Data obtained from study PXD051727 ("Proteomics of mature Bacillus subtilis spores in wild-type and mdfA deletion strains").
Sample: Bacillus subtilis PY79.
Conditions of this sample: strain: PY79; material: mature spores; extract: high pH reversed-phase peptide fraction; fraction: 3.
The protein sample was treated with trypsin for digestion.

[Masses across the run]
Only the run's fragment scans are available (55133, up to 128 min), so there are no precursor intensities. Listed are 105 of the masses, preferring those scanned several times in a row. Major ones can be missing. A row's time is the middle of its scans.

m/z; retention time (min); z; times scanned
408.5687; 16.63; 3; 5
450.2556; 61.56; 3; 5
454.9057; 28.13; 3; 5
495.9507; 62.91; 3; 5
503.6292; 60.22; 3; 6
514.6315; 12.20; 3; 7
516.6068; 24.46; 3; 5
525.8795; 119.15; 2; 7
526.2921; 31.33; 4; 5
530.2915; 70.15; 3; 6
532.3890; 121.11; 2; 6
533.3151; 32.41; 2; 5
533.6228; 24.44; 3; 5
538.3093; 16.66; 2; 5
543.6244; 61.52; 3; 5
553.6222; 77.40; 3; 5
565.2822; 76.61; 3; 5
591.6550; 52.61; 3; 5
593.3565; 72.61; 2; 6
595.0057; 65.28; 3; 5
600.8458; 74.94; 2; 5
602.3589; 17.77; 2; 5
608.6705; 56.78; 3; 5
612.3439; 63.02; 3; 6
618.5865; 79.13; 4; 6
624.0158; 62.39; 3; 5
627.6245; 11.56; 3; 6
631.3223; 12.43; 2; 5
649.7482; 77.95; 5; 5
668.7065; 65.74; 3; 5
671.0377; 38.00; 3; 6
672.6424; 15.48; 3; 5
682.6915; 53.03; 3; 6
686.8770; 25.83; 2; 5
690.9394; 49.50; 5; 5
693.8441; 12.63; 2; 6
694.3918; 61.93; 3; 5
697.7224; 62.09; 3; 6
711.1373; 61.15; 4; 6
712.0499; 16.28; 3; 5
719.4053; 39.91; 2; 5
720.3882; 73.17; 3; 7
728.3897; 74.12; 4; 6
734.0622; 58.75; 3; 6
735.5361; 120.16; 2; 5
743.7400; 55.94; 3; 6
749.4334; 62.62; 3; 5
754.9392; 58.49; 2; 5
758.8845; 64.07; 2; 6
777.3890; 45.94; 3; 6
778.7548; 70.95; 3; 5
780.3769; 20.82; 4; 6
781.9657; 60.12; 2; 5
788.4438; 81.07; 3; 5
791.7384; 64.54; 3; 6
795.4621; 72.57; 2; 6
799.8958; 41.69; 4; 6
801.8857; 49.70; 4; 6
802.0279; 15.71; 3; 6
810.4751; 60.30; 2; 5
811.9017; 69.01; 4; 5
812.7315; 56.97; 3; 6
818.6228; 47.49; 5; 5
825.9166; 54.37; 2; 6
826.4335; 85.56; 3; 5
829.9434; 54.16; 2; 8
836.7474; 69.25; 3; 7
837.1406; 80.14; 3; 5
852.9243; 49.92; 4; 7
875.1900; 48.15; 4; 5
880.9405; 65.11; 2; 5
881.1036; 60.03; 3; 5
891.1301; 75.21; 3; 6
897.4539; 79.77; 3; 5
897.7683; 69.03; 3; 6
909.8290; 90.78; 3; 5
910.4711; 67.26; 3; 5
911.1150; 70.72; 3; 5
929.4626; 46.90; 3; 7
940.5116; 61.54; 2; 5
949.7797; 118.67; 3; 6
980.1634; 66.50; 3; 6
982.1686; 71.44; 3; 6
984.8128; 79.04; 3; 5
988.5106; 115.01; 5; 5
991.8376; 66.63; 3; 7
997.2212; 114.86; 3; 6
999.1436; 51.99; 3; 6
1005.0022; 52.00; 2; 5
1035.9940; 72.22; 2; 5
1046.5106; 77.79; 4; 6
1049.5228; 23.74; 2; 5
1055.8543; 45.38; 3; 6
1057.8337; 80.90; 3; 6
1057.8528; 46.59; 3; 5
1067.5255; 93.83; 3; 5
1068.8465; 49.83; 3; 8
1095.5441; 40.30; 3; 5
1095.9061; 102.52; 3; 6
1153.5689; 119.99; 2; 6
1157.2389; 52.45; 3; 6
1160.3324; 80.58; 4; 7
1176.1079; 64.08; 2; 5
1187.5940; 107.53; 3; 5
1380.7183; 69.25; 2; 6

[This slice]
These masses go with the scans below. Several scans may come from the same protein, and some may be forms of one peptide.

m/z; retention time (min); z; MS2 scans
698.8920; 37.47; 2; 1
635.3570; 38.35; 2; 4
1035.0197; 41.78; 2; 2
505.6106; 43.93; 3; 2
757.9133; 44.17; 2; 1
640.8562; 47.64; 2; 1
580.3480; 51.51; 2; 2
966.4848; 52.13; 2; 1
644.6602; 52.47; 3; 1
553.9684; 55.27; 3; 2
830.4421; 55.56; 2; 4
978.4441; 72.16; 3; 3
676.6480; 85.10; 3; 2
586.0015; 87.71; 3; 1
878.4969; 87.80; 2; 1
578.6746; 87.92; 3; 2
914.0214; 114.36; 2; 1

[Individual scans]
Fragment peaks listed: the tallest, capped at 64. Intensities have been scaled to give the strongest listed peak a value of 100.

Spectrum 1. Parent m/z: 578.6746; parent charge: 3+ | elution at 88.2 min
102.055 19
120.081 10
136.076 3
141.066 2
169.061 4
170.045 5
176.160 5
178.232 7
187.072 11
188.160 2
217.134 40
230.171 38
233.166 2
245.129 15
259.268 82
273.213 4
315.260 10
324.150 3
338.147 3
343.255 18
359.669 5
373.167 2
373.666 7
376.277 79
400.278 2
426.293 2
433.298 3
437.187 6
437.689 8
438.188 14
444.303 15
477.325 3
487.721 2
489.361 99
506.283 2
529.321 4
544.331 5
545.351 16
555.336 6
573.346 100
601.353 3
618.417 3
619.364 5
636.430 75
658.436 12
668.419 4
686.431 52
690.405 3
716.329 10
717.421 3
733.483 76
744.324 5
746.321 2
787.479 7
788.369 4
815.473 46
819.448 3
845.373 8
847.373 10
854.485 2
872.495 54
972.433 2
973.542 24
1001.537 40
Fragment ions: 376.277 -> y1+ +K[TMT6plex], 489.361 -> y2+ +L, 636.430 -> y3+ +F, 733.483 -> y4+ +P, 343.255 -> b1+ +[TMT6plex]-L, 444.303 -> b2+ +T, 573.346 -> b3+ +E, 686.431 -> b4+ +I, 815.473 -> b5+ +E, 872.495 -> b6+ +G, 1001.537 -> b7+ +E, 618.417 -> y3-H2O+, 426.293 -> b2-H2O+, 555.336 -> b3-H2O+, 668.419 -> b4-H2O+, 854.485 -> b6-H2O+, 315.260 -> a1+, 545.351 -> a3+, 658.436 -> a4+, 787.479 -> a5+, 973.542 -> a7+, 169.061 -> internal-EG-H2O, 187.072 -> internal-EG, 217.134 -> internal-PF-CO, 245.129 -> internal-PF, 102.055 -> E immonium, 120.081 -> F immonium, 230.171 -> cleaved tag
First choice: [TMT6plex]-LTEIEGEPFLK[TMT6plex]
How sure: very strong
Protein: Spore coat protein S (cotS, P46914)

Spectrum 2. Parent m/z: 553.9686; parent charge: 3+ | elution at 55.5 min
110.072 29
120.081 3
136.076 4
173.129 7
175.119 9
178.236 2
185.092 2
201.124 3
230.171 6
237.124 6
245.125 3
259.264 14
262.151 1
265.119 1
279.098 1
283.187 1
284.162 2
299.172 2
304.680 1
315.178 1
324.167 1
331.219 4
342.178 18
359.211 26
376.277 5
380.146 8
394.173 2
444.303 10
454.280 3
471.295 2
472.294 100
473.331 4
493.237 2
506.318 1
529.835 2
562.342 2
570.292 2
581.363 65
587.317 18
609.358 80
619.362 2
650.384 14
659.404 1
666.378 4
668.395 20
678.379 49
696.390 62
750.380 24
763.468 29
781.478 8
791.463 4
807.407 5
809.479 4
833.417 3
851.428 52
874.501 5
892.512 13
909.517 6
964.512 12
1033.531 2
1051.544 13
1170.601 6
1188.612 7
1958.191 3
Fragment ions: 175.119 -> y1+ +R, 262.151 -> y2+ +S, 587.317 -> y5+ +DLP, 750.380 -> y6+ +Y, 851.428 -> y7+ +T, 964.512 -> y8+ +I, 1051.544 -> y9+ +S, 359.211 -> b1+ +[TMT6plex]-E, 472.294 -> b2+ +L, 609.358 -> b3+ +H, 696.390 -> b4+ +S, 809.479 -> b5+ +I, 1188.612 -> b8+ +TYD, 245.125 -> y2-NH3+, 342.178 -> y3-NH3+, 454.280 -> y4-H2O+, 570.292 -> y5-NH3+, 833.417 -> y7-H2O+, 1033.531 -> y9-H2O+, 678.379 -> b4-H2O+, 791.463 -> b5-H2O+, 892.512 -> b6-H2O+, 1170.601 -> b8-H2O+, 331.219 -> a1+, 444.303 -> a2+, 581.363 -> a3+, 668.395 -> a4+, 781.478 -> a5+, 173.129 -> internal-SI-CO, 185.092 -> internal-PS, 201.124 -> internal-SI, 237.124 -> internal-TY-CO, 265.119 -> internal-TY, 279.098 -> internal-YD, 380.146 -> internal-TYD, 110.072 -> H immonium, 136.076 -> Y immonium, 230.171 -> cleaved tag
First choice: [TMT6plex]-ELHSITYDLPSR
How sure: very strong
Protein: Spore coat protein S (cotS, P46914)

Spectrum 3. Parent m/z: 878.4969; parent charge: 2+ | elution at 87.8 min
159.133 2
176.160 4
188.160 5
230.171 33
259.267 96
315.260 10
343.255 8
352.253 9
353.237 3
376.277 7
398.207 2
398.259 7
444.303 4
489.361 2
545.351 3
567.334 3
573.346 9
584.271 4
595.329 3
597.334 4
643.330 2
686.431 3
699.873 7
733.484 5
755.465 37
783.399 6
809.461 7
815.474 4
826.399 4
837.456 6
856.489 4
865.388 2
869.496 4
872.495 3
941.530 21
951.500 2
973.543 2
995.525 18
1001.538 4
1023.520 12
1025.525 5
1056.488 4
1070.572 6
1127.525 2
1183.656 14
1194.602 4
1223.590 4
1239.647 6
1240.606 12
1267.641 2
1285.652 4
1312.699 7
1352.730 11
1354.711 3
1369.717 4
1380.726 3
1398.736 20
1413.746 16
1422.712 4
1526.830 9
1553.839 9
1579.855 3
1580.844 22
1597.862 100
Against scan 1, this peptide measures about 21.98 Da heavier. The peaks in common include that scan's b2+, b3+, b4+, b5+, b6+, y1+, y2+ and y4+. Moved by the same mass: that scan's b7+ to 1023.520.
Fragment ions: 376.277 -> y1+ +K[TMT6plex], 489.361 -> y2+ +L, 733.484 -> y4+ +PF, 941.530 -> y6+ +GE[Cation:Na], 1070.572 -> y7+ +E, 1183.656 -> y8+ +I, 1312.699 -> y9+ +E, 1413.746 -> y10+ +T, 343.255 -> b1+ +[TMT6plex]-L, 444.303 -> b2+ +T, 573.346 -> b3+ +E, 686.431 -> b4+ +I, 815.474 -> b5+ +E, 872.495 -> b6+ +G, 1023.520 -> b7+ +E[Cation:Na], 1267.641 -> b9+ +PF, 1380.726 -> b10+ +L, 315.260 -> a1+, 545.351 -> a3+, 995.525 -> a7+, 1239.647 -> a9+, 1352.730 -> a10+, 869.496 -> precursor-H2O++, 230.171 -> cleaved tag
First choice: [TMT6plex]-LTEIEGEPFLK[TMT6plex] plus a sodium ion in place of a proton (+21.982 Da), site not determined
How sure: strong
Protein: Spore coat protein S (cotS, P46914)

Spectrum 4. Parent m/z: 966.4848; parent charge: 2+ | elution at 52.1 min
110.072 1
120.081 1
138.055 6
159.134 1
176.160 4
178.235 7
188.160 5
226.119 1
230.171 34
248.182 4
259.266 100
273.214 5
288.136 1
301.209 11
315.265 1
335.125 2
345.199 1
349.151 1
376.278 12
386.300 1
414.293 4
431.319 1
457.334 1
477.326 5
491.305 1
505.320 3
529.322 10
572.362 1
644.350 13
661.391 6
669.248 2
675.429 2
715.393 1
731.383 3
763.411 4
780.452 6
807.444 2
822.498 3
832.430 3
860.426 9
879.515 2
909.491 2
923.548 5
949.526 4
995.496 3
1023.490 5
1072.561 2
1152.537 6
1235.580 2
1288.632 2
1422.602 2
Fragment ions: 376.278 -> y1+ +K[TMT6plex], 477.326 -> y2+ +T, 780.452 -> y4+ +TW[Oxidation], 909.491 -> y5+ +E, 1072.561 -> y6+ +Y, 1288.632 -> y8+ +SE, 301.209 -> b1+ +[TMT6plex]-A, 414.293 -> b2+ +L, 529.322 -> b3+ +D, 644.350 -> b4+ +D, 731.383 -> b5+ +S, 860.426 -> b6+ +E, 1023.490 -> b7+ +Y, 1152.537 -> b8+ +E, 661.391 -> y3-H2O+, 1235.580 -> b9-H2O+, 273.214 -> a1+, 386.300 -> a2+, 832.430 -> a6+, 995.496 -> a7+, 230.171 -> cleaved tag
First choice: [TMT6plex]-ALDDSEYETW[Oxidation]TK[TMT6plex]
How sure: moderate
Protein: Spore coat protein S (cotS, P46914), if the peptide is right

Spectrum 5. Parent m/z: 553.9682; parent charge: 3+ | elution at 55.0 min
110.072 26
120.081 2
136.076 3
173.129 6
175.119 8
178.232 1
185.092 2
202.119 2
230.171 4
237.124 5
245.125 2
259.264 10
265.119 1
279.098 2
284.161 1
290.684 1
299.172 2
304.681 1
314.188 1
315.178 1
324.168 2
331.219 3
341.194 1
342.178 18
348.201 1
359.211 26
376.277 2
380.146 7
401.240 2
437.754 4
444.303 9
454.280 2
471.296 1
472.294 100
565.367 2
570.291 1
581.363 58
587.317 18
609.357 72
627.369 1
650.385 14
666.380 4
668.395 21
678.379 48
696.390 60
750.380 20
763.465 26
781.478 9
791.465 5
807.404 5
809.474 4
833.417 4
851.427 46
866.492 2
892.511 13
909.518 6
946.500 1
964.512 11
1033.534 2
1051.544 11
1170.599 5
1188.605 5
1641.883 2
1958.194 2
The same precursor as scan 2. Shared peaks include that scan's b5+, b8+, y1+, y5+, y6+, y7+, y8+ and y9+.
Fragment ions: 175.119 -> y1+ +R, 587.317 -> y5+, 750.380 -> y6+ +Y, 851.427 -> y7+ +T, 964.512 -> y8+ +I, 1051.544 -> y9+ +S, 359.211 -> b1+ +[TMT6plex]-E, 472.294 -> b2+ +L, 609.357 -> b3+ +H, 696.390 -> b4+ +S, 809.474 -> b5+ +I, 1188.605 -> b8+ +TYD, 245.125 -> y2-NH3+, 341.194 -> y3-H2O+, 342.178 -> y3-NH3+, 454.280 -> y4-H2O+, 570.291 -> y5-NH3+, 833.417 -> y7-H2O+, 946.500 -> y8-H2O+, 1033.534 -> y9-H2O+, 678.379 -> b4-H2O+, 791.465 -> b5-H2O+, 892.511 -> b6-H2O+, 1170.599 -> b8-H2O+, 331.219 -> a1+, 444.303 -> a2+, 581.363 -> a3+, 668.395 -> a4+, 781.478 -> a5+, 185.092 -> internal-PS, 237.124 -> internal-TY-CO, 265.119 -> internal-TY, 279.098 -> internal-YD, 380.146 -> internal-TYD, 110.072 -> H immonium, 136.076 -> Y immonium, 230.171 -> cleaved tag
First choice: [TMT6plex]-ELHSITYDLPSR
How sure: very strong
Protein: Spore coat protein S (cotS, P46914)

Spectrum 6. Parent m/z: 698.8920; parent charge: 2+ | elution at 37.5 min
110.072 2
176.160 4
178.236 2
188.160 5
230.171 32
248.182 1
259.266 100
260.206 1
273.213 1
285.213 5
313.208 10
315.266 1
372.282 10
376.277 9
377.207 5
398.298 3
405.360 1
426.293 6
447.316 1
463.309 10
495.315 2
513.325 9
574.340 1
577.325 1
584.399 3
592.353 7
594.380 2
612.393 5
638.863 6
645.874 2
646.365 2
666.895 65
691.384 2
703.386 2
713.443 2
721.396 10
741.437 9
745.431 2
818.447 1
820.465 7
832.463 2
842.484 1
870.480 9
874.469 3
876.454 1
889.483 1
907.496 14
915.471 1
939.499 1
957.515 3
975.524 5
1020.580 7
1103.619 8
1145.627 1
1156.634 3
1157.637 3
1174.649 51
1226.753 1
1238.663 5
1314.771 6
Fragment ions: 376.277 -> y1+ +K[TMT6plex], 463.309 -> y2+ +S, 592.353 -> y3+ +E, 721.396 -> y4+ +E, 820.465 -> y5+ +V, 907.496 -> y6+ +S, 1020.580 -> y7+ +I, 377.207 -> b1+ +[TMT6plex]-M[Oxidation], 577.325 -> b3+ +IS, 574.340 -> y3-H2O+, 703.386 -> y4-H2O+, 889.483 -> y6-H2O+, 426.293 -> b2-CH4SO+, 513.325 -> b3-CH4SO+, 612.393 -> b4-CH4SO+, 741.437 -> b5-CH4SO+, 870.480 -> b6-CH4SO+, 957.515 -> b7-CH4SO+, 666.895 -> precursor-CH4SO++, 230.171 -> cleaved tag
First choice: [TMT6plex]-M[Oxidation]ISVEESK[TMT6plex]
How sure: very strong
Protein: Spore coat protein S (cotS, P46914)

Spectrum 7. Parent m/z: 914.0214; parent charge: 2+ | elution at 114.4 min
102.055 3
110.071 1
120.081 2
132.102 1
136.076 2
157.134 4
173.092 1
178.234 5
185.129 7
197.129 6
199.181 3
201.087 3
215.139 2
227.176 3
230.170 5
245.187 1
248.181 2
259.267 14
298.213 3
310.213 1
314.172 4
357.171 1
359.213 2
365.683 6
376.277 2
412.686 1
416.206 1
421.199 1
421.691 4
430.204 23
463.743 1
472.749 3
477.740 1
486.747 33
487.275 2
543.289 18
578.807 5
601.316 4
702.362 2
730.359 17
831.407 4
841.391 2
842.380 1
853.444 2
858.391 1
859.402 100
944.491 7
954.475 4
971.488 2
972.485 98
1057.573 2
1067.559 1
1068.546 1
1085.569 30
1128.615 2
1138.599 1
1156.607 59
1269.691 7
Fragment ions: 132.102 -> y1+ +L, 245.187 -> y2+ +I, 359.213 -> b1+ +[TMT6plex]-E, 487.275 -> b2+ +Q, 601.316 -> b3+ +N, 730.359 -> b4+ +E, 859.402 -> b5+ +E, 972.485 -> b6+ +I, 1085.569 -> b7+ +L, 1156.607 -> b8+ +A, 1269.691 -> b9+ +I, 227.176 -> y2-H2O+, 841.391 -> b5-H2O+, 842.380 -> b5-NH3+, 954.475 -> b6-H2O+, 1067.559 -> b7-H2O+, 1068.546 -> b7-NH3+, 1138.599 -> b8-H2O+, 702.362 -> a4+, 831.407 -> a5+, 944.491 -> a6+, 1057.573 -> a7+, 1128.615 -> a8+, 157.134 -> internal-LA-CO, 173.092 -> internal-AE-CO, 185.129 -> internal-LA, 201.087 -> internal-AE, 298.213 -> internal-ILA, 314.172 -> internal-LAE, 102.055 -> E immonium, 230.170 -> cleaved tag
First choice: [TMT6plex]-EQNEEILAILAEIL
How sure: very strong
Protein: Histidinol-phosphate aminotransferase (hisC, A3F3G3)

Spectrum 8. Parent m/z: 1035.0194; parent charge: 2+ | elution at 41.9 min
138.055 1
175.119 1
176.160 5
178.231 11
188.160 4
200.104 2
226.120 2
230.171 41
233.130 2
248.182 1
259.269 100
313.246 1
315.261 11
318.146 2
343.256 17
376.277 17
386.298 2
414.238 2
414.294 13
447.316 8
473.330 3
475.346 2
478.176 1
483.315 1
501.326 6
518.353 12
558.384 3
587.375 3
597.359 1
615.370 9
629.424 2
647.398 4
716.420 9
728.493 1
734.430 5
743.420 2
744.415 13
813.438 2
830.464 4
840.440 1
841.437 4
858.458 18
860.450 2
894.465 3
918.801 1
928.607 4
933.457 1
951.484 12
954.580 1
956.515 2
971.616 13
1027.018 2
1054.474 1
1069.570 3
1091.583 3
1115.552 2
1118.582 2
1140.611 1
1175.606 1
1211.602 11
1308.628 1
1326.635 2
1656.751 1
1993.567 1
Fragment ions: 376.277 -> y1+ +K[TMT6plex], 447.316 -> y2+ +A, 518.353 -> y3+ +A, 647.398 -> y4+ +E, 734.430 -> y5+ +S, 894.465 -> y6+ +C[Carbamidomethyl], 951.484 -> y7+ +G, 1211.602 -> y9+ +PY, 343.256 -> b1+ +[TMT6plex]-L, 414.294 -> b2+ +A, 501.326 -> b3+ +S, 615.370 -> b4+ +N, 744.415 -> b5+ +E, 858.458 -> b6+ +N, 1118.582 -> b8+ +PY, 1175.606 -> b9+ +G, 716.420 -> y5-H2O+, 1308.628 -> y10-NH3+, 483.315 -> b3-H2O+, 597.359 -> b4-H2O+, 840.440 -> b6-H2O+, 841.437 -> b6-NH3+, 315.261 -> a1+, 386.298 -> a2+, 473.330 -> a3+, 587.375 -> a4+, 830.464 -> a6+, 318.146 -> internal-PYG, 478.176 -> internal-PYGC[Carbamidomethyl], 230.171 -> cleaved tag
First choice: [TMT6plex]-LASNENPYGC[Carbamidomethyl]SEAAK[TMT6plex]
How sure: very strong
Protein: Histidinol-phosphate aminotransferase (hisC, A3F3G3)

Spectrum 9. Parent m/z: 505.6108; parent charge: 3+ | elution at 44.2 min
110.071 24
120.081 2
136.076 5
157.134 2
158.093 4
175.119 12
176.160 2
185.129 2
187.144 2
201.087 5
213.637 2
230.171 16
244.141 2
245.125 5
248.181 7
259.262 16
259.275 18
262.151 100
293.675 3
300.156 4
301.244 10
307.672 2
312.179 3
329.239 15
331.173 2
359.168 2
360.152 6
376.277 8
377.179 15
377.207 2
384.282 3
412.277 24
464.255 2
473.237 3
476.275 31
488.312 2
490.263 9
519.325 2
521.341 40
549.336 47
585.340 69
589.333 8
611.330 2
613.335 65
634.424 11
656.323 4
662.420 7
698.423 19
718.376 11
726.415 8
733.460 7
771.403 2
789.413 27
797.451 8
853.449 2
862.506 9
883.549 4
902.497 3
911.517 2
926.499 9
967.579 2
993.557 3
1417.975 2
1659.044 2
Fragment ions: 175.119 -> y1+ +R, 262.151 -> y2+ +S, 377.179 -> y3+ +N[Deamidated], 490.263 -> y4+ +L, 589.333 -> y5+ +V, 718.376 -> y6+ +E, 789.413 -> y7+ +A, 902.497 -> y8+ +I, 329.239 -> b1+ +[TMT6plex]-V, 476.275 -> b2+ +M[Oxidation], 613.335 -> b3+ +H, 726.415 -> b4+ +I, 797.451 -> b5+ +A, 926.499 -> b6+ +E, 158.093 -> y1-NH3+, 244.141 -> y2-H2O+, 245.125 -> y2-NH3+, 359.168 -> y3-H2O+, 360.152 -> y3-NH3+, 473.237 -> y4-NH3+, 771.403 -> y7-H2O+, 412.277 -> b2-CH4SO+, 549.336 -> b3-CH4SO+, 662.420 -> b4-CH4SO+, 733.460 -> b5-CH4SO+, 862.506 -> b6-CH4SO+, 301.244 -> a1+, 585.340 -> a3+, 698.423 -> a4+, 157.134 -> internal-IA-CO, 185.129 -> internal-IA, 201.087 -> internal-AE, 300.156 -> internal-AEV, 110.071 -> H immonium, 230.171 -> cleaved tag
First choice: [TMT6plex]-VM[Oxidation]HIAEVLN[Deamidated]SR
How sure: very strong
Protein: Lactate utilization protein A (lutA, O07020)

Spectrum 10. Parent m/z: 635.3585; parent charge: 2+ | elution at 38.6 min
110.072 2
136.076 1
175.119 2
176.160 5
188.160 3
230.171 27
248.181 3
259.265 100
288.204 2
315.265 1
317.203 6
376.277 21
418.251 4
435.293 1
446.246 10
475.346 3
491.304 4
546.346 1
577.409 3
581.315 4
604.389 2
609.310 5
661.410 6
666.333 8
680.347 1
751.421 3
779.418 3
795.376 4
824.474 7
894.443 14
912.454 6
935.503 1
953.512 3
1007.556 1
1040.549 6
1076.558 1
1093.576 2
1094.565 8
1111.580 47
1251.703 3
Fragment ions: 376.277 -> y1+ +K[TMT6plex], 491.304 -> y2+ +D, 604.389 -> y3+ +L, 661.410 -> y4+ +G, 824.474 -> y5+ +Y, 953.512 -> y6+ +E, 317.203 -> b1+ +[TMT6plex]-S, 446.246 -> b2+ +E, 609.310 -> b3+ +Y, 666.333 -> b4+ +G, 779.418 -> b5+ +L, 894.443 -> b6+ +D, 935.503 -> y6-H2O+, 418.251 -> a2+, 581.315 -> a3+, 751.421 -> a5+, 136.076 -> Y immonium, 230.171 -> cleaved tag
First choice: [TMT6plex]-SEYGLDK[TMT6plex]
How sure: very strong
Protein: Histidinol-phosphate aminotransferase (hisC, A3F3G3)

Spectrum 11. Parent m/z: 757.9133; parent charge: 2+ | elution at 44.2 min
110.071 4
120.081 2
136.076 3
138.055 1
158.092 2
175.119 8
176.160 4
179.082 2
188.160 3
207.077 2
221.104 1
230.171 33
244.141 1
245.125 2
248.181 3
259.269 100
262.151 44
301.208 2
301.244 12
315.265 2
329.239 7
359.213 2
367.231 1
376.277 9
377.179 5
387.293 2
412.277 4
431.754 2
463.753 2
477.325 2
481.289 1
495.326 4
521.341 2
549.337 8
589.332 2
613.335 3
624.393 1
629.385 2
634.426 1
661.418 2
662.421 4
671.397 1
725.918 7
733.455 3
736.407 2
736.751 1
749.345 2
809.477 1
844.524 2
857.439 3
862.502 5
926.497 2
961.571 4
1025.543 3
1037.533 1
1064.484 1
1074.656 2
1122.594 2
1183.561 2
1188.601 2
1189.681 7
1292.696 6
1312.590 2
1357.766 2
The same neutral mass as scan 9, at another charge and at about the same time. The peaks in common include scan 9's b1+, b3+, b6+, y1+, y2+, y3+ and y5+.
Fragment ions: 175.119 -> y1+ +R, 262.151 -> y2+ +S, 377.179 -> y3+ +N[Deamidated], 589.332 -> y5+ +VL, 329.239 -> b1+ +[TMT6plex]-V, 613.335 -> b3+ +M[Oxidation]H, 926.497 -> b6+ +IAE, 463.753 -> b6++, 158.092 -> y1-NH3+, 244.141 -> y2-H2O+, 245.125 -> y2-NH3+, 1122.594 -> y10-CH4SO+, 412.277 -> b2-CH4SO+, 549.337 -> b3-CH4SO+, 662.421 -> b4-CH4SO+, 733.455 -> b5-CH4SO+, 862.502 -> b6-CH4SO+, 961.571 -> b7-CH4SO+, 1074.656 -> b8-CH4SO+, 1189.681 -> b9-CH4SO+, 301.244 -> a1+, 725.918 -> precursor-CH4SO++, 110.071 -> H immonium, 230.171 -> cleaved tag
First choice: [TMT6plex]-VM[Oxidation]HIAEVLN[Deamidated]SR
How sure: very strong
Protein: Lactate utilization protein A (lutA, O07020)

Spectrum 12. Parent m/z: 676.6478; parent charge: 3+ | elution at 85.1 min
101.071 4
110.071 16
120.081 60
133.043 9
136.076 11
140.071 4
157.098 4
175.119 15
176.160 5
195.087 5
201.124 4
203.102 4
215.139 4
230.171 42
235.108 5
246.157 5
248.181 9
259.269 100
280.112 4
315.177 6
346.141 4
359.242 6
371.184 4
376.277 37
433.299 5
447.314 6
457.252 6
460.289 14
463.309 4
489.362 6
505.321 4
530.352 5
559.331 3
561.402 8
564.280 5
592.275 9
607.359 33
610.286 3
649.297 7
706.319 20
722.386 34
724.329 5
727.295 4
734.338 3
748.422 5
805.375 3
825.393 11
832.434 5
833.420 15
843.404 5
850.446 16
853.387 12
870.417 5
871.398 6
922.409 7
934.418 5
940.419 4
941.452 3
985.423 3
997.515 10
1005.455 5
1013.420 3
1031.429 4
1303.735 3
Fragment ions: 175.119 -> y1+ +R, 246.157 -> y2+ +A, 359.242 -> y3+ +L, 460.289 -> y4+ +T, 607.359 -> y5+ +F, 722.386 -> y6+ +D, 850.446 -> y7+ +Q, 997.515 -> y8+ +F, 610.286 -> b5+, 724.329 -> b7+ +GG, 871.398 -> b8+ +F, 1031.429 -> b9+ +C[Carbamidomethyl], 832.434 -> y7-H2O+, 833.420 -> y7-NH3+, 592.275 -> b5-H2O+, 649.297 -> b6-H2O+, 706.319 -> b7-H2O+, 853.387 -> b8-H2O+, 1013.420 -> b9-H2O+, 203.102 -> a2+, 843.404 -> a8+, 195.087 -> internal-HG, 215.139 -> internal-TL, 101.071 -> Q immonium, 110.071 -> H immonium, 120.081 -> F immonium, 133.043 -> C(cam) immonium
First choice: ETLEHGGFC[Carbamidomethyl]FQDFTLAR
How sure: very strong
Protein: Spore coat protein S (cotS, P46914)

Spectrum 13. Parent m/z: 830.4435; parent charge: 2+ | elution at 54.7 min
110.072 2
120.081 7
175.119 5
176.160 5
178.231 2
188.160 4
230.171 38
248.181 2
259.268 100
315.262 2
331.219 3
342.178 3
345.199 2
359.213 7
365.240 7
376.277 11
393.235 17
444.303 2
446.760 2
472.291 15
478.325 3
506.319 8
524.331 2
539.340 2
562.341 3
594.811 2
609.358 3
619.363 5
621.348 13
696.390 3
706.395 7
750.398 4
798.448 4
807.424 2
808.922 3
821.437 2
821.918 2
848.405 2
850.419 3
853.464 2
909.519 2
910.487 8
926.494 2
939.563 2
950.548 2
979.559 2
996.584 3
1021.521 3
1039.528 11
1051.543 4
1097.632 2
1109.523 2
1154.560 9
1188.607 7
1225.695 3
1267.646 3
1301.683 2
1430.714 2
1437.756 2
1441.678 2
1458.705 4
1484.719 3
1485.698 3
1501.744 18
Fragment ions: 376.277 -> y1+ +K[TMT6plex], 562.341 -> y3+ +GE, 619.363 -> y4+ +G, 706.395 -> y5+ +S, 853.464 -> y6+ +F, 910.487 -> y7+ +G, 1039.528 -> y8+ +E, 393.235 -> b1+ +[TMT6plex]-Y, 506.319 -> b2+ +L, 1021.521 -> y8-H2O+, 365.240 -> a1+, 478.325 -> a2+, 821.437 -> precursor-NH3++, 120.081 -> F immonium, 230.171 -> cleaved tag
First choice: [TMT6plex]-YLNEGFSGGEK[TMT6plex] at M+1
How sure: strong
Protein: Vegetative protein 296 (sufC, P80866)

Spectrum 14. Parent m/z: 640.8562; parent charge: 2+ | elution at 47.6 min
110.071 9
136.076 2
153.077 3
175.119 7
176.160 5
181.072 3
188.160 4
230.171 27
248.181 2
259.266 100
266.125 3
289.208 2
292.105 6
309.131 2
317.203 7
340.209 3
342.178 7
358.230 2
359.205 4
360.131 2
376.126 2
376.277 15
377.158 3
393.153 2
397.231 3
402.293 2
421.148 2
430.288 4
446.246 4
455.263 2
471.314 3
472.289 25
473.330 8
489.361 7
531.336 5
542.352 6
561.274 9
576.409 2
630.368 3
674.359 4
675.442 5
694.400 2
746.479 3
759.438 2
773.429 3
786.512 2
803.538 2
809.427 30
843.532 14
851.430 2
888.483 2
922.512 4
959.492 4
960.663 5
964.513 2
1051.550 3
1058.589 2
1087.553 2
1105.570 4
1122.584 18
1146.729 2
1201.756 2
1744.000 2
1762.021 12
Relative to scan 5, this peptide measures about 379.18 Da lighter. Recurring here: scan 5's y1+, y7+ and y8+. Shifted by that mass: scan 5's b4+ to 317.203 (b1+ here), b5+ to 430.288 (b2+ here), b8+ to 809.427 (b5+ here).
Fragment ions: 175.119 -> y1+ +R, 359.205 -> y3+ +PS, 472.289 -> y4+ +L, 851.430 -> y7+ +TYD, 964.513 -> y8+ +I, 317.203 -> b1+ +[TMT6plex]-S, 430.288 -> b2+ +I, 531.336 -> b3+ +T, 694.400 -> b4+ +Y, 809.427 -> b5+ +D, 922.512 -> b6+ +L, 342.178 -> y3-NH3+, 455.263 -> y4-NH3+, 289.208 -> a1+, 402.293 -> a2+, 136.076 -> Y immonium, 230.171 -> cleaved tag
First choice: [TMT6plex]-SITYDLPSR
How sure: very strong
Protein: Spore coat protein S (cotS, P46914)

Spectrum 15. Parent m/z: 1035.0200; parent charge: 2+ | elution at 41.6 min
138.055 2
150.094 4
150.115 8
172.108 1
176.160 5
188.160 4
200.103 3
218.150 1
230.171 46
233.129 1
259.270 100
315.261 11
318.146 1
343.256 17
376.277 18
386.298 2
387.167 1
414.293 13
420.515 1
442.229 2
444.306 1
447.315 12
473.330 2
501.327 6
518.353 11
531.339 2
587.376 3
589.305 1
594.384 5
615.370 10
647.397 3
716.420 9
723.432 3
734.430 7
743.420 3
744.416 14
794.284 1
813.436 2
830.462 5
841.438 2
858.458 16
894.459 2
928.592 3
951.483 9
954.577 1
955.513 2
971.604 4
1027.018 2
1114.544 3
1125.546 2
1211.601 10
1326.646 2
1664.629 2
The same precursor as scan 8 and at about the same time. Shared peaks include that scan's y1+, y2+, y3+, y4+, y5+, y6+, y7+ and y9+.
Fragment ions: 376.277 -> y1+ +K[TMT6plex], 447.315 -> y2+ +A, 518.353 -> y3+ +A, 647.397 -> y4+ +E, 734.430 -> y5+ +S, 894.459 -> y6+ +C[Carbamidomethyl], 951.483 -> y7+ +G, 1114.544 -> y8+ +Y, 1211.601 -> y9+ +P, 343.256 -> b1+ +[TMT6plex]-L, 414.293 -> b2+ +A, 501.327 -> b3+ +S, 615.370 -> b4+ +N, 744.416 -> b5+ +E, 858.458 -> b6+ +N, 955.513 -> b7+ +P, 716.420 -> y5-H2O+, 841.438 -> b6-NH3+, 315.261 -> a1+, 386.298 -> a2+, 473.330 -> a3+, 587.376 -> a4+, 830.462 -> a6+, 318.146 -> internal-PYG, 230.171 -> cleaved tag
First choice: [TMT6plex]-LASNENPYGC[Carbamidomethyl]SEAAK[TMT6plex]
How sure: very strong
Protein: Histidinol-phosphate aminotransferase (hisC, A3F3G3)

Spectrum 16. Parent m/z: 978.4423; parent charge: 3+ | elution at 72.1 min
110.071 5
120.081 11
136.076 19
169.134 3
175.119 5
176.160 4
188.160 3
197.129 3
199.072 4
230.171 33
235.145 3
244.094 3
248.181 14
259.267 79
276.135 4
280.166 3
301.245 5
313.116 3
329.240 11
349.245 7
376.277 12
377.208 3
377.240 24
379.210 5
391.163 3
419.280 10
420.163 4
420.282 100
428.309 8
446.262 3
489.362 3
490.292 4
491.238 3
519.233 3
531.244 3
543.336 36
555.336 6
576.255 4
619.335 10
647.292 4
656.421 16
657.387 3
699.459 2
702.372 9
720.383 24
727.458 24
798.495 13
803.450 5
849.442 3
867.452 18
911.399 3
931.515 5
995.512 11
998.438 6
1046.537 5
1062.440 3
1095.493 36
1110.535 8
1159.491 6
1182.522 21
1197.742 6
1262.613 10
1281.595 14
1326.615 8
Fragment ions: 175.119 -> y1+ +R, 1062.440 -> y9+, 1159.491 -> y10+ +P, 377.208 -> b1+ +[TMT6plex]-M[Oxidation], 490.292 -> b2+ +I, 619.335 -> b3+ +E, 720.383 -> b4+ +T, 867.452 -> b5+ +F, 995.512 -> b6+ +Q, 1110.535 -> b7+ +D, 1326.615 -> b9+ +SE, 998.438 -> y9-CH4SO+, 1095.493 -> y10-CH4SO+, 1182.522 -> y11-CH4SO+, 1281.595 -> y12-CH4SO+, 555.336 -> b3-CH4SO+, 702.372 -> b4-H2O+, 803.450 -> b5-CH4SO+, 849.442 -> b5-H2O+, 931.515 -> b6-CH4SO+, 1046.537 -> b7-CH4SO+, 1262.613 -> b9-CH4SO+, 120.081 -> F immonium, 136.076 -> Y immonium, 230.171 -> cleaved tag
First choice: [TMT6plex]-M[Oxidation]IETFQDSEYVVSPSGSC[Carbamidomethyl]TTM[Oxidation]FR
How sure: very strong
Protein: Lactate utilization protein A (lutA, O07020)

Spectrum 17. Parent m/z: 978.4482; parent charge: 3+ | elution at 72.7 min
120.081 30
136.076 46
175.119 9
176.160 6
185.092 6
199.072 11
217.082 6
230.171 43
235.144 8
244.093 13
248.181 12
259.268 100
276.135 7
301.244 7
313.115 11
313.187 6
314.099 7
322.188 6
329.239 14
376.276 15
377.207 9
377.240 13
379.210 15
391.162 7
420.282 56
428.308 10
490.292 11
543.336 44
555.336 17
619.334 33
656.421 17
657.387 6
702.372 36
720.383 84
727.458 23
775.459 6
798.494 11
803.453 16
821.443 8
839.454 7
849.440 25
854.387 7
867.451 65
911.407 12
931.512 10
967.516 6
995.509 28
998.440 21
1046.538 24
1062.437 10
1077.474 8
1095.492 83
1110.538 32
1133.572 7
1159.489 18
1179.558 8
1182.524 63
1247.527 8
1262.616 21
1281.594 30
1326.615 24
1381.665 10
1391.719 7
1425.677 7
Same precursor as scan 16. Shared peaks include that scan's b4+, b5+, b6+, b7+, b9+, y1+, y9+ and y10+.
Fragment ions: 175.119 -> y1+ +R, 322.188 -> y2+ +F, 1062.437 -> y9+, 1159.489 -> y10+ +P, 377.207 -> b1+ +[TMT6plex]-M[Oxidation], 490.292 -> b2+ +I, 619.334 -> b3+ +E, 720.383 -> b4+ +T, 867.451 -> b5+ +F, 995.509 -> b6+ +Q, 1110.538 -> b7+ +D, 1326.615 -> b9+ +SE, 854.387 -> y7-CH4SO+, 911.407 -> y8-CH4SO+, 998.440 -> y9-CH4SO+, 1095.492 -> y10-CH4SO+, 1182.524 -> y11-CH4SO+, 1281.594 -> y12-CH4SO+, 555.336 -> b3-CH4SO+, 702.372 -> b4-H2O+, 803.453 -> b5-CH4SO+, 849.440 -> b5-H2O+, 931.512 -> b6-CH4SO+, 1046.538 -> b7-CH4SO+, 1133.572 -> b8-CH4SO+, 1179.558 -> b8-H2O+, 1262.616 -> b9-CH4SO+, 1425.677 -> b10-CH4SO+, 839.454 -> a5+, 967.516 -> a6+, 391.162 -> internal-FQD, 120.081 -> F immonium, 136.076 -> Y immonium, 230.171 -> cleaved tag
First choice: [TMT6plex]-M[Oxidation]IETFQDSEYVVSPSGSC[Carbamidomethyl]TTM[Oxidation]FR
How sure: very strong
Protein: Lactate utilization protein A (lutA, O07020)

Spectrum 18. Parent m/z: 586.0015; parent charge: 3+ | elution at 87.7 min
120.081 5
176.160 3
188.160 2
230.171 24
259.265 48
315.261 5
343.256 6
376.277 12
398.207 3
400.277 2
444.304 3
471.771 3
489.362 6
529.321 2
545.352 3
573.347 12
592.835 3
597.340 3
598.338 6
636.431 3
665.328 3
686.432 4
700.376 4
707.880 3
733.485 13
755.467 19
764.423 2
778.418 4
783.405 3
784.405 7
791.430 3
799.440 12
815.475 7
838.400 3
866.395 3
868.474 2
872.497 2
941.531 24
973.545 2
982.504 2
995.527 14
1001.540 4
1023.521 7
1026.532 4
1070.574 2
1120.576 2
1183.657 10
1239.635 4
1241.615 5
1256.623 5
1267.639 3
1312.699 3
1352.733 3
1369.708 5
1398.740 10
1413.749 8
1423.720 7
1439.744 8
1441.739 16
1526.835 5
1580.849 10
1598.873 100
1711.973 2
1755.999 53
The same neutral mass as scan 3, at another charge and at about the same time. Recurring here: that scan's y1+, y2+, y4+, y6+, y7+, y8+, y9+ and y10+.
Fragment ions: 376.277 -> y1+ +K[TMT6plex], 489.362 -> y2+ +L, 636.431 -> y3+ +F, 733.485 -> y4+ +P, 941.531 -> y6+ +GE[Cation:Na], 1070.574 -> y7+ +E, 1183.657 -> y8+ +I, 1312.699 -> y9+ +E, 1413.749 -> y10+ +T, 343.256 -> b1+ +[TMT6plex]-L, 444.304 -> b2+ +T, 573.347 -> b3+ +E, 686.432 -> b4+ +I, 815.475 -> b5+ +E, 872.497 -> b6+ +G, 1023.521 -> b7+ +E[Cation:Na], 1120.576 -> b8+ +P, 1267.639 -> b9+ +F, 315.261 -> a1+, 545.352 -> a3+, 995.527 -> a7+, 1755.999 -> precursor+, 120.081 -> F immonium, 230.171 -> cleaved tag
First choice: [TMT6plex]-LTEIEGEPFLK[TMT6plex] and a sodium ion in place of a proton (+21.982 Da), position not fixed by the fragments
How sure: strong
Protein: Spore coat protein S (cotS, P46914)

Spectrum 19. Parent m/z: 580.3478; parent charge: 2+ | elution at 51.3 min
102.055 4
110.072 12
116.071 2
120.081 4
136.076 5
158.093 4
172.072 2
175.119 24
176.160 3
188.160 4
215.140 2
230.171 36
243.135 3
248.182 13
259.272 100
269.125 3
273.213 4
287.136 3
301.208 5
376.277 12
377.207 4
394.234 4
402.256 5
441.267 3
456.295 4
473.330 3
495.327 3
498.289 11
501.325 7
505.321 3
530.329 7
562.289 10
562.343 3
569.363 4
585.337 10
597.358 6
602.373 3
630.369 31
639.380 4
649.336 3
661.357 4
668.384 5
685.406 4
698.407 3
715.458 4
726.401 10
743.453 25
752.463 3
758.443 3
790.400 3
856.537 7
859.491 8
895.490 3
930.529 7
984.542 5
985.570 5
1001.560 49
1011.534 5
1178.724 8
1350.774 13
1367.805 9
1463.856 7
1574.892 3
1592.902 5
Fragment ions: 175.119 -> y1+ +R, 530.329 -> y4+ +LLE, 758.443 -> y6+ +VE, 859.491 -> y7+ +T, 301.208 -> b1+ +[TMT6plex]-A, 402.256 -> b2+ +T, 501.325 -> b3+ +V, 630.369 -> b4+ +E, 743.453 -> b5+ +L, 856.537 -> b6+ +L, 158.093 -> y1-NH3+, 287.136 -> y2-NH3+, 273.213 -> a1+, 473.330 -> a3+, 602.373 -> a4+, 715.458 -> a5+, 102.055 -> E immonium, 230.171 -> cleaved tag
First choice: [TMT6plex]-ATVELLER
How sure: very strong
Protein: Lactate utilization protein A (lutA, O07020)

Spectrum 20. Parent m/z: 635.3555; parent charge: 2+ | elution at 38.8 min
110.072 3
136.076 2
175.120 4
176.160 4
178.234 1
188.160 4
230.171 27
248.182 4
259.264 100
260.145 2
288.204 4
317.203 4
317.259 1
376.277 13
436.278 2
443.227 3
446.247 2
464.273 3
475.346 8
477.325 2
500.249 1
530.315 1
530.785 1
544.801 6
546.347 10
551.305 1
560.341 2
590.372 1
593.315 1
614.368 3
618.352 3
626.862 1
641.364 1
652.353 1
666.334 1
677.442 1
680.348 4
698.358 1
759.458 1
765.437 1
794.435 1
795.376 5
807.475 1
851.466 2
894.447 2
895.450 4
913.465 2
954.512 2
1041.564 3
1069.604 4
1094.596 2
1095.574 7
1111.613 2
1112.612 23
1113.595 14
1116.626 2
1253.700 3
The same precursor as scan 10 and at about the same time. The peaks in common include that scan's b1+, b2+, b4+, b6+ and y1+.
Fragment ions: 376.277 -> y1+ +K[TMT6plex], 317.203 -> b1+ +[TMT6plex]-S, 446.247 -> b2+ +E, 666.334 -> b4+ +YG, 894.447 -> b6+ +LD, 136.076 -> Y immonium, 230.171 -> cleaved tag
First choice: [TMT6plex]-SEYGLDK[TMT6plex]
How sure: strong
Protein: Histidinol-phosphate aminotransferase (hisC, A3F3G3)

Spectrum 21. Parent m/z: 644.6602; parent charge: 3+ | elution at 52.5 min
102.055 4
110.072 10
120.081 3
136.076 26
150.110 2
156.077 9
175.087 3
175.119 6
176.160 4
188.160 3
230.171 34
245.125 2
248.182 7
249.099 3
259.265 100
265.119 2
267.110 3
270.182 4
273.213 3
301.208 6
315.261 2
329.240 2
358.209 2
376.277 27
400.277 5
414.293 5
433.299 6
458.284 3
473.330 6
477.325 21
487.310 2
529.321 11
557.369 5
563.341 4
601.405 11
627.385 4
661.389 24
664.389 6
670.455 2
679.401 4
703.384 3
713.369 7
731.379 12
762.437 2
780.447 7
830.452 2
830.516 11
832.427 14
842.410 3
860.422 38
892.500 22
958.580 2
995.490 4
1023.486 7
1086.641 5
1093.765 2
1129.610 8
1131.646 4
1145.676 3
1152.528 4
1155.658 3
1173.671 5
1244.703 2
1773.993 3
Fragment ions: 376.277 -> y1+ +K[TMT6plex], 477.325 -> y2+ +T, 679.401 -> y3+ +W[Oxidation], 780.447 -> y4+ +T, 301.208 -> b1+ +[TMT6plex]-A, 414.293 -> b2+ +L, 529.321 -> b3+ +D, 731.379 -> b5+ +DS, 860.422 -> b6+ +E, 1023.486 -> b7+ +Y, 1152.528 -> b8+ +E, 661.389 -> y3-H2O+, 762.437 -> y4-H2O+, 713.369 -> b5-H2O+, 842.410 -> b6-H2O+, 273.213 -> a1+, 703.384 -> a5+, 832.427 -> a6+, 995.490 -> a7+, 102.055 -> E immonium, 136.076 -> Y immonium, 230.171 -> cleaved tag
First choice: [TMT6plex]-ALDDSEYETW[Oxidation]TK[TMT6plex]
How sure: strong
Protein: Spore coat protein S (cotS, P46914)

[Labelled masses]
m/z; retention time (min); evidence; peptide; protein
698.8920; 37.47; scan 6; [TMT6plex]-M[Oxidation]ISVEESK[TMT6plex]; cotS
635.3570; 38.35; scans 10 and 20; [TMT6plex]-SEYGLDK[TMT6plex]; hisC
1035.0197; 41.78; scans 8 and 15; [TMT6plex]-LASNENPYGC[Carbamidomethyl]SEAAK[TMT6plex]; hisC
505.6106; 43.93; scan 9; [TMT6plex]-VM[Oxidation]HIAEVLN[Deamidated]SR; lutA
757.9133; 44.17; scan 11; [TMT6plex]-VM[Oxidation]HIAEVLN[Deamidated]SR; lutA
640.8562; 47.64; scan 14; [TMT6plex]-SITYDLPSR; cotS
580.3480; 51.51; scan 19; [TMT6plex]-ATVELLER; lutA
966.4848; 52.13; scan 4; [TMT6plex]-ALDDSEYETW[Oxidation]TK[TMT6plex] (uncertain); cotS, if the peptide is right
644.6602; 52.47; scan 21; [TMT6plex]-ALDDSEYETW[Oxidation]TK[TMT6plex]; cotS
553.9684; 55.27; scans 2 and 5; [TMT6plex]-ELHSITYDLPSR; cotS
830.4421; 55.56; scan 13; [TMT6plex]-YLNEGFSGGEK[TMT6plex] at M+1; sufC
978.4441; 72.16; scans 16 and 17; [TMT6plex]-M[Oxidation]IETFQDSEYVVSPSGSC[Carbamidomethyl]TTM[Oxidation]FR; lutA
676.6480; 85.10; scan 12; ETLEHGGFC[Carbamidomethyl]FQDFTLAR; cotS
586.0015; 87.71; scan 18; [TMT6plex]-LTEIEGEPFLK[TMT6plex] and a sodium ion in place of a proton (+21.982 Da), position not fixed by the fragments; cotS
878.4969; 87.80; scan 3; [TMT6plex]-LTEIEGEPFLK[TMT6plex] and a sodium ion in place of a proton (+21.982 Da), position not fixed by the fragments; cotS
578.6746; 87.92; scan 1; [TMT6plex]-LTEIEGEPFLK[TMT6plex]; cotS
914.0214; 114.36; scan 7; [TMT6plex]-EQNEEILAILAEIL; hisC

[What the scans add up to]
- Scans 1, 2, 3, 5, 6, 12, 14, 18 and 21: 6 peptides of Spore coat protein S (cotS, P46914). These scans cover residues 193-244 and 323-330 of its 351 residues. Scan 4 may belong here too.
- Scans 7, 8, 10, 15 and 20: 3 peptides of Histidinol-phosphate aminotransferase (hisC, A3F3G3). These scans cover residues 24-30, 34-48 and 347-360 of its 360 residues.
- Scans 9, 11, 16, 17 and 19: 3 peptides of Lactate utilization protein A (lutA, O07020). These scans cover residues 21-28, 62-84 and 228-238 of its 238 residues.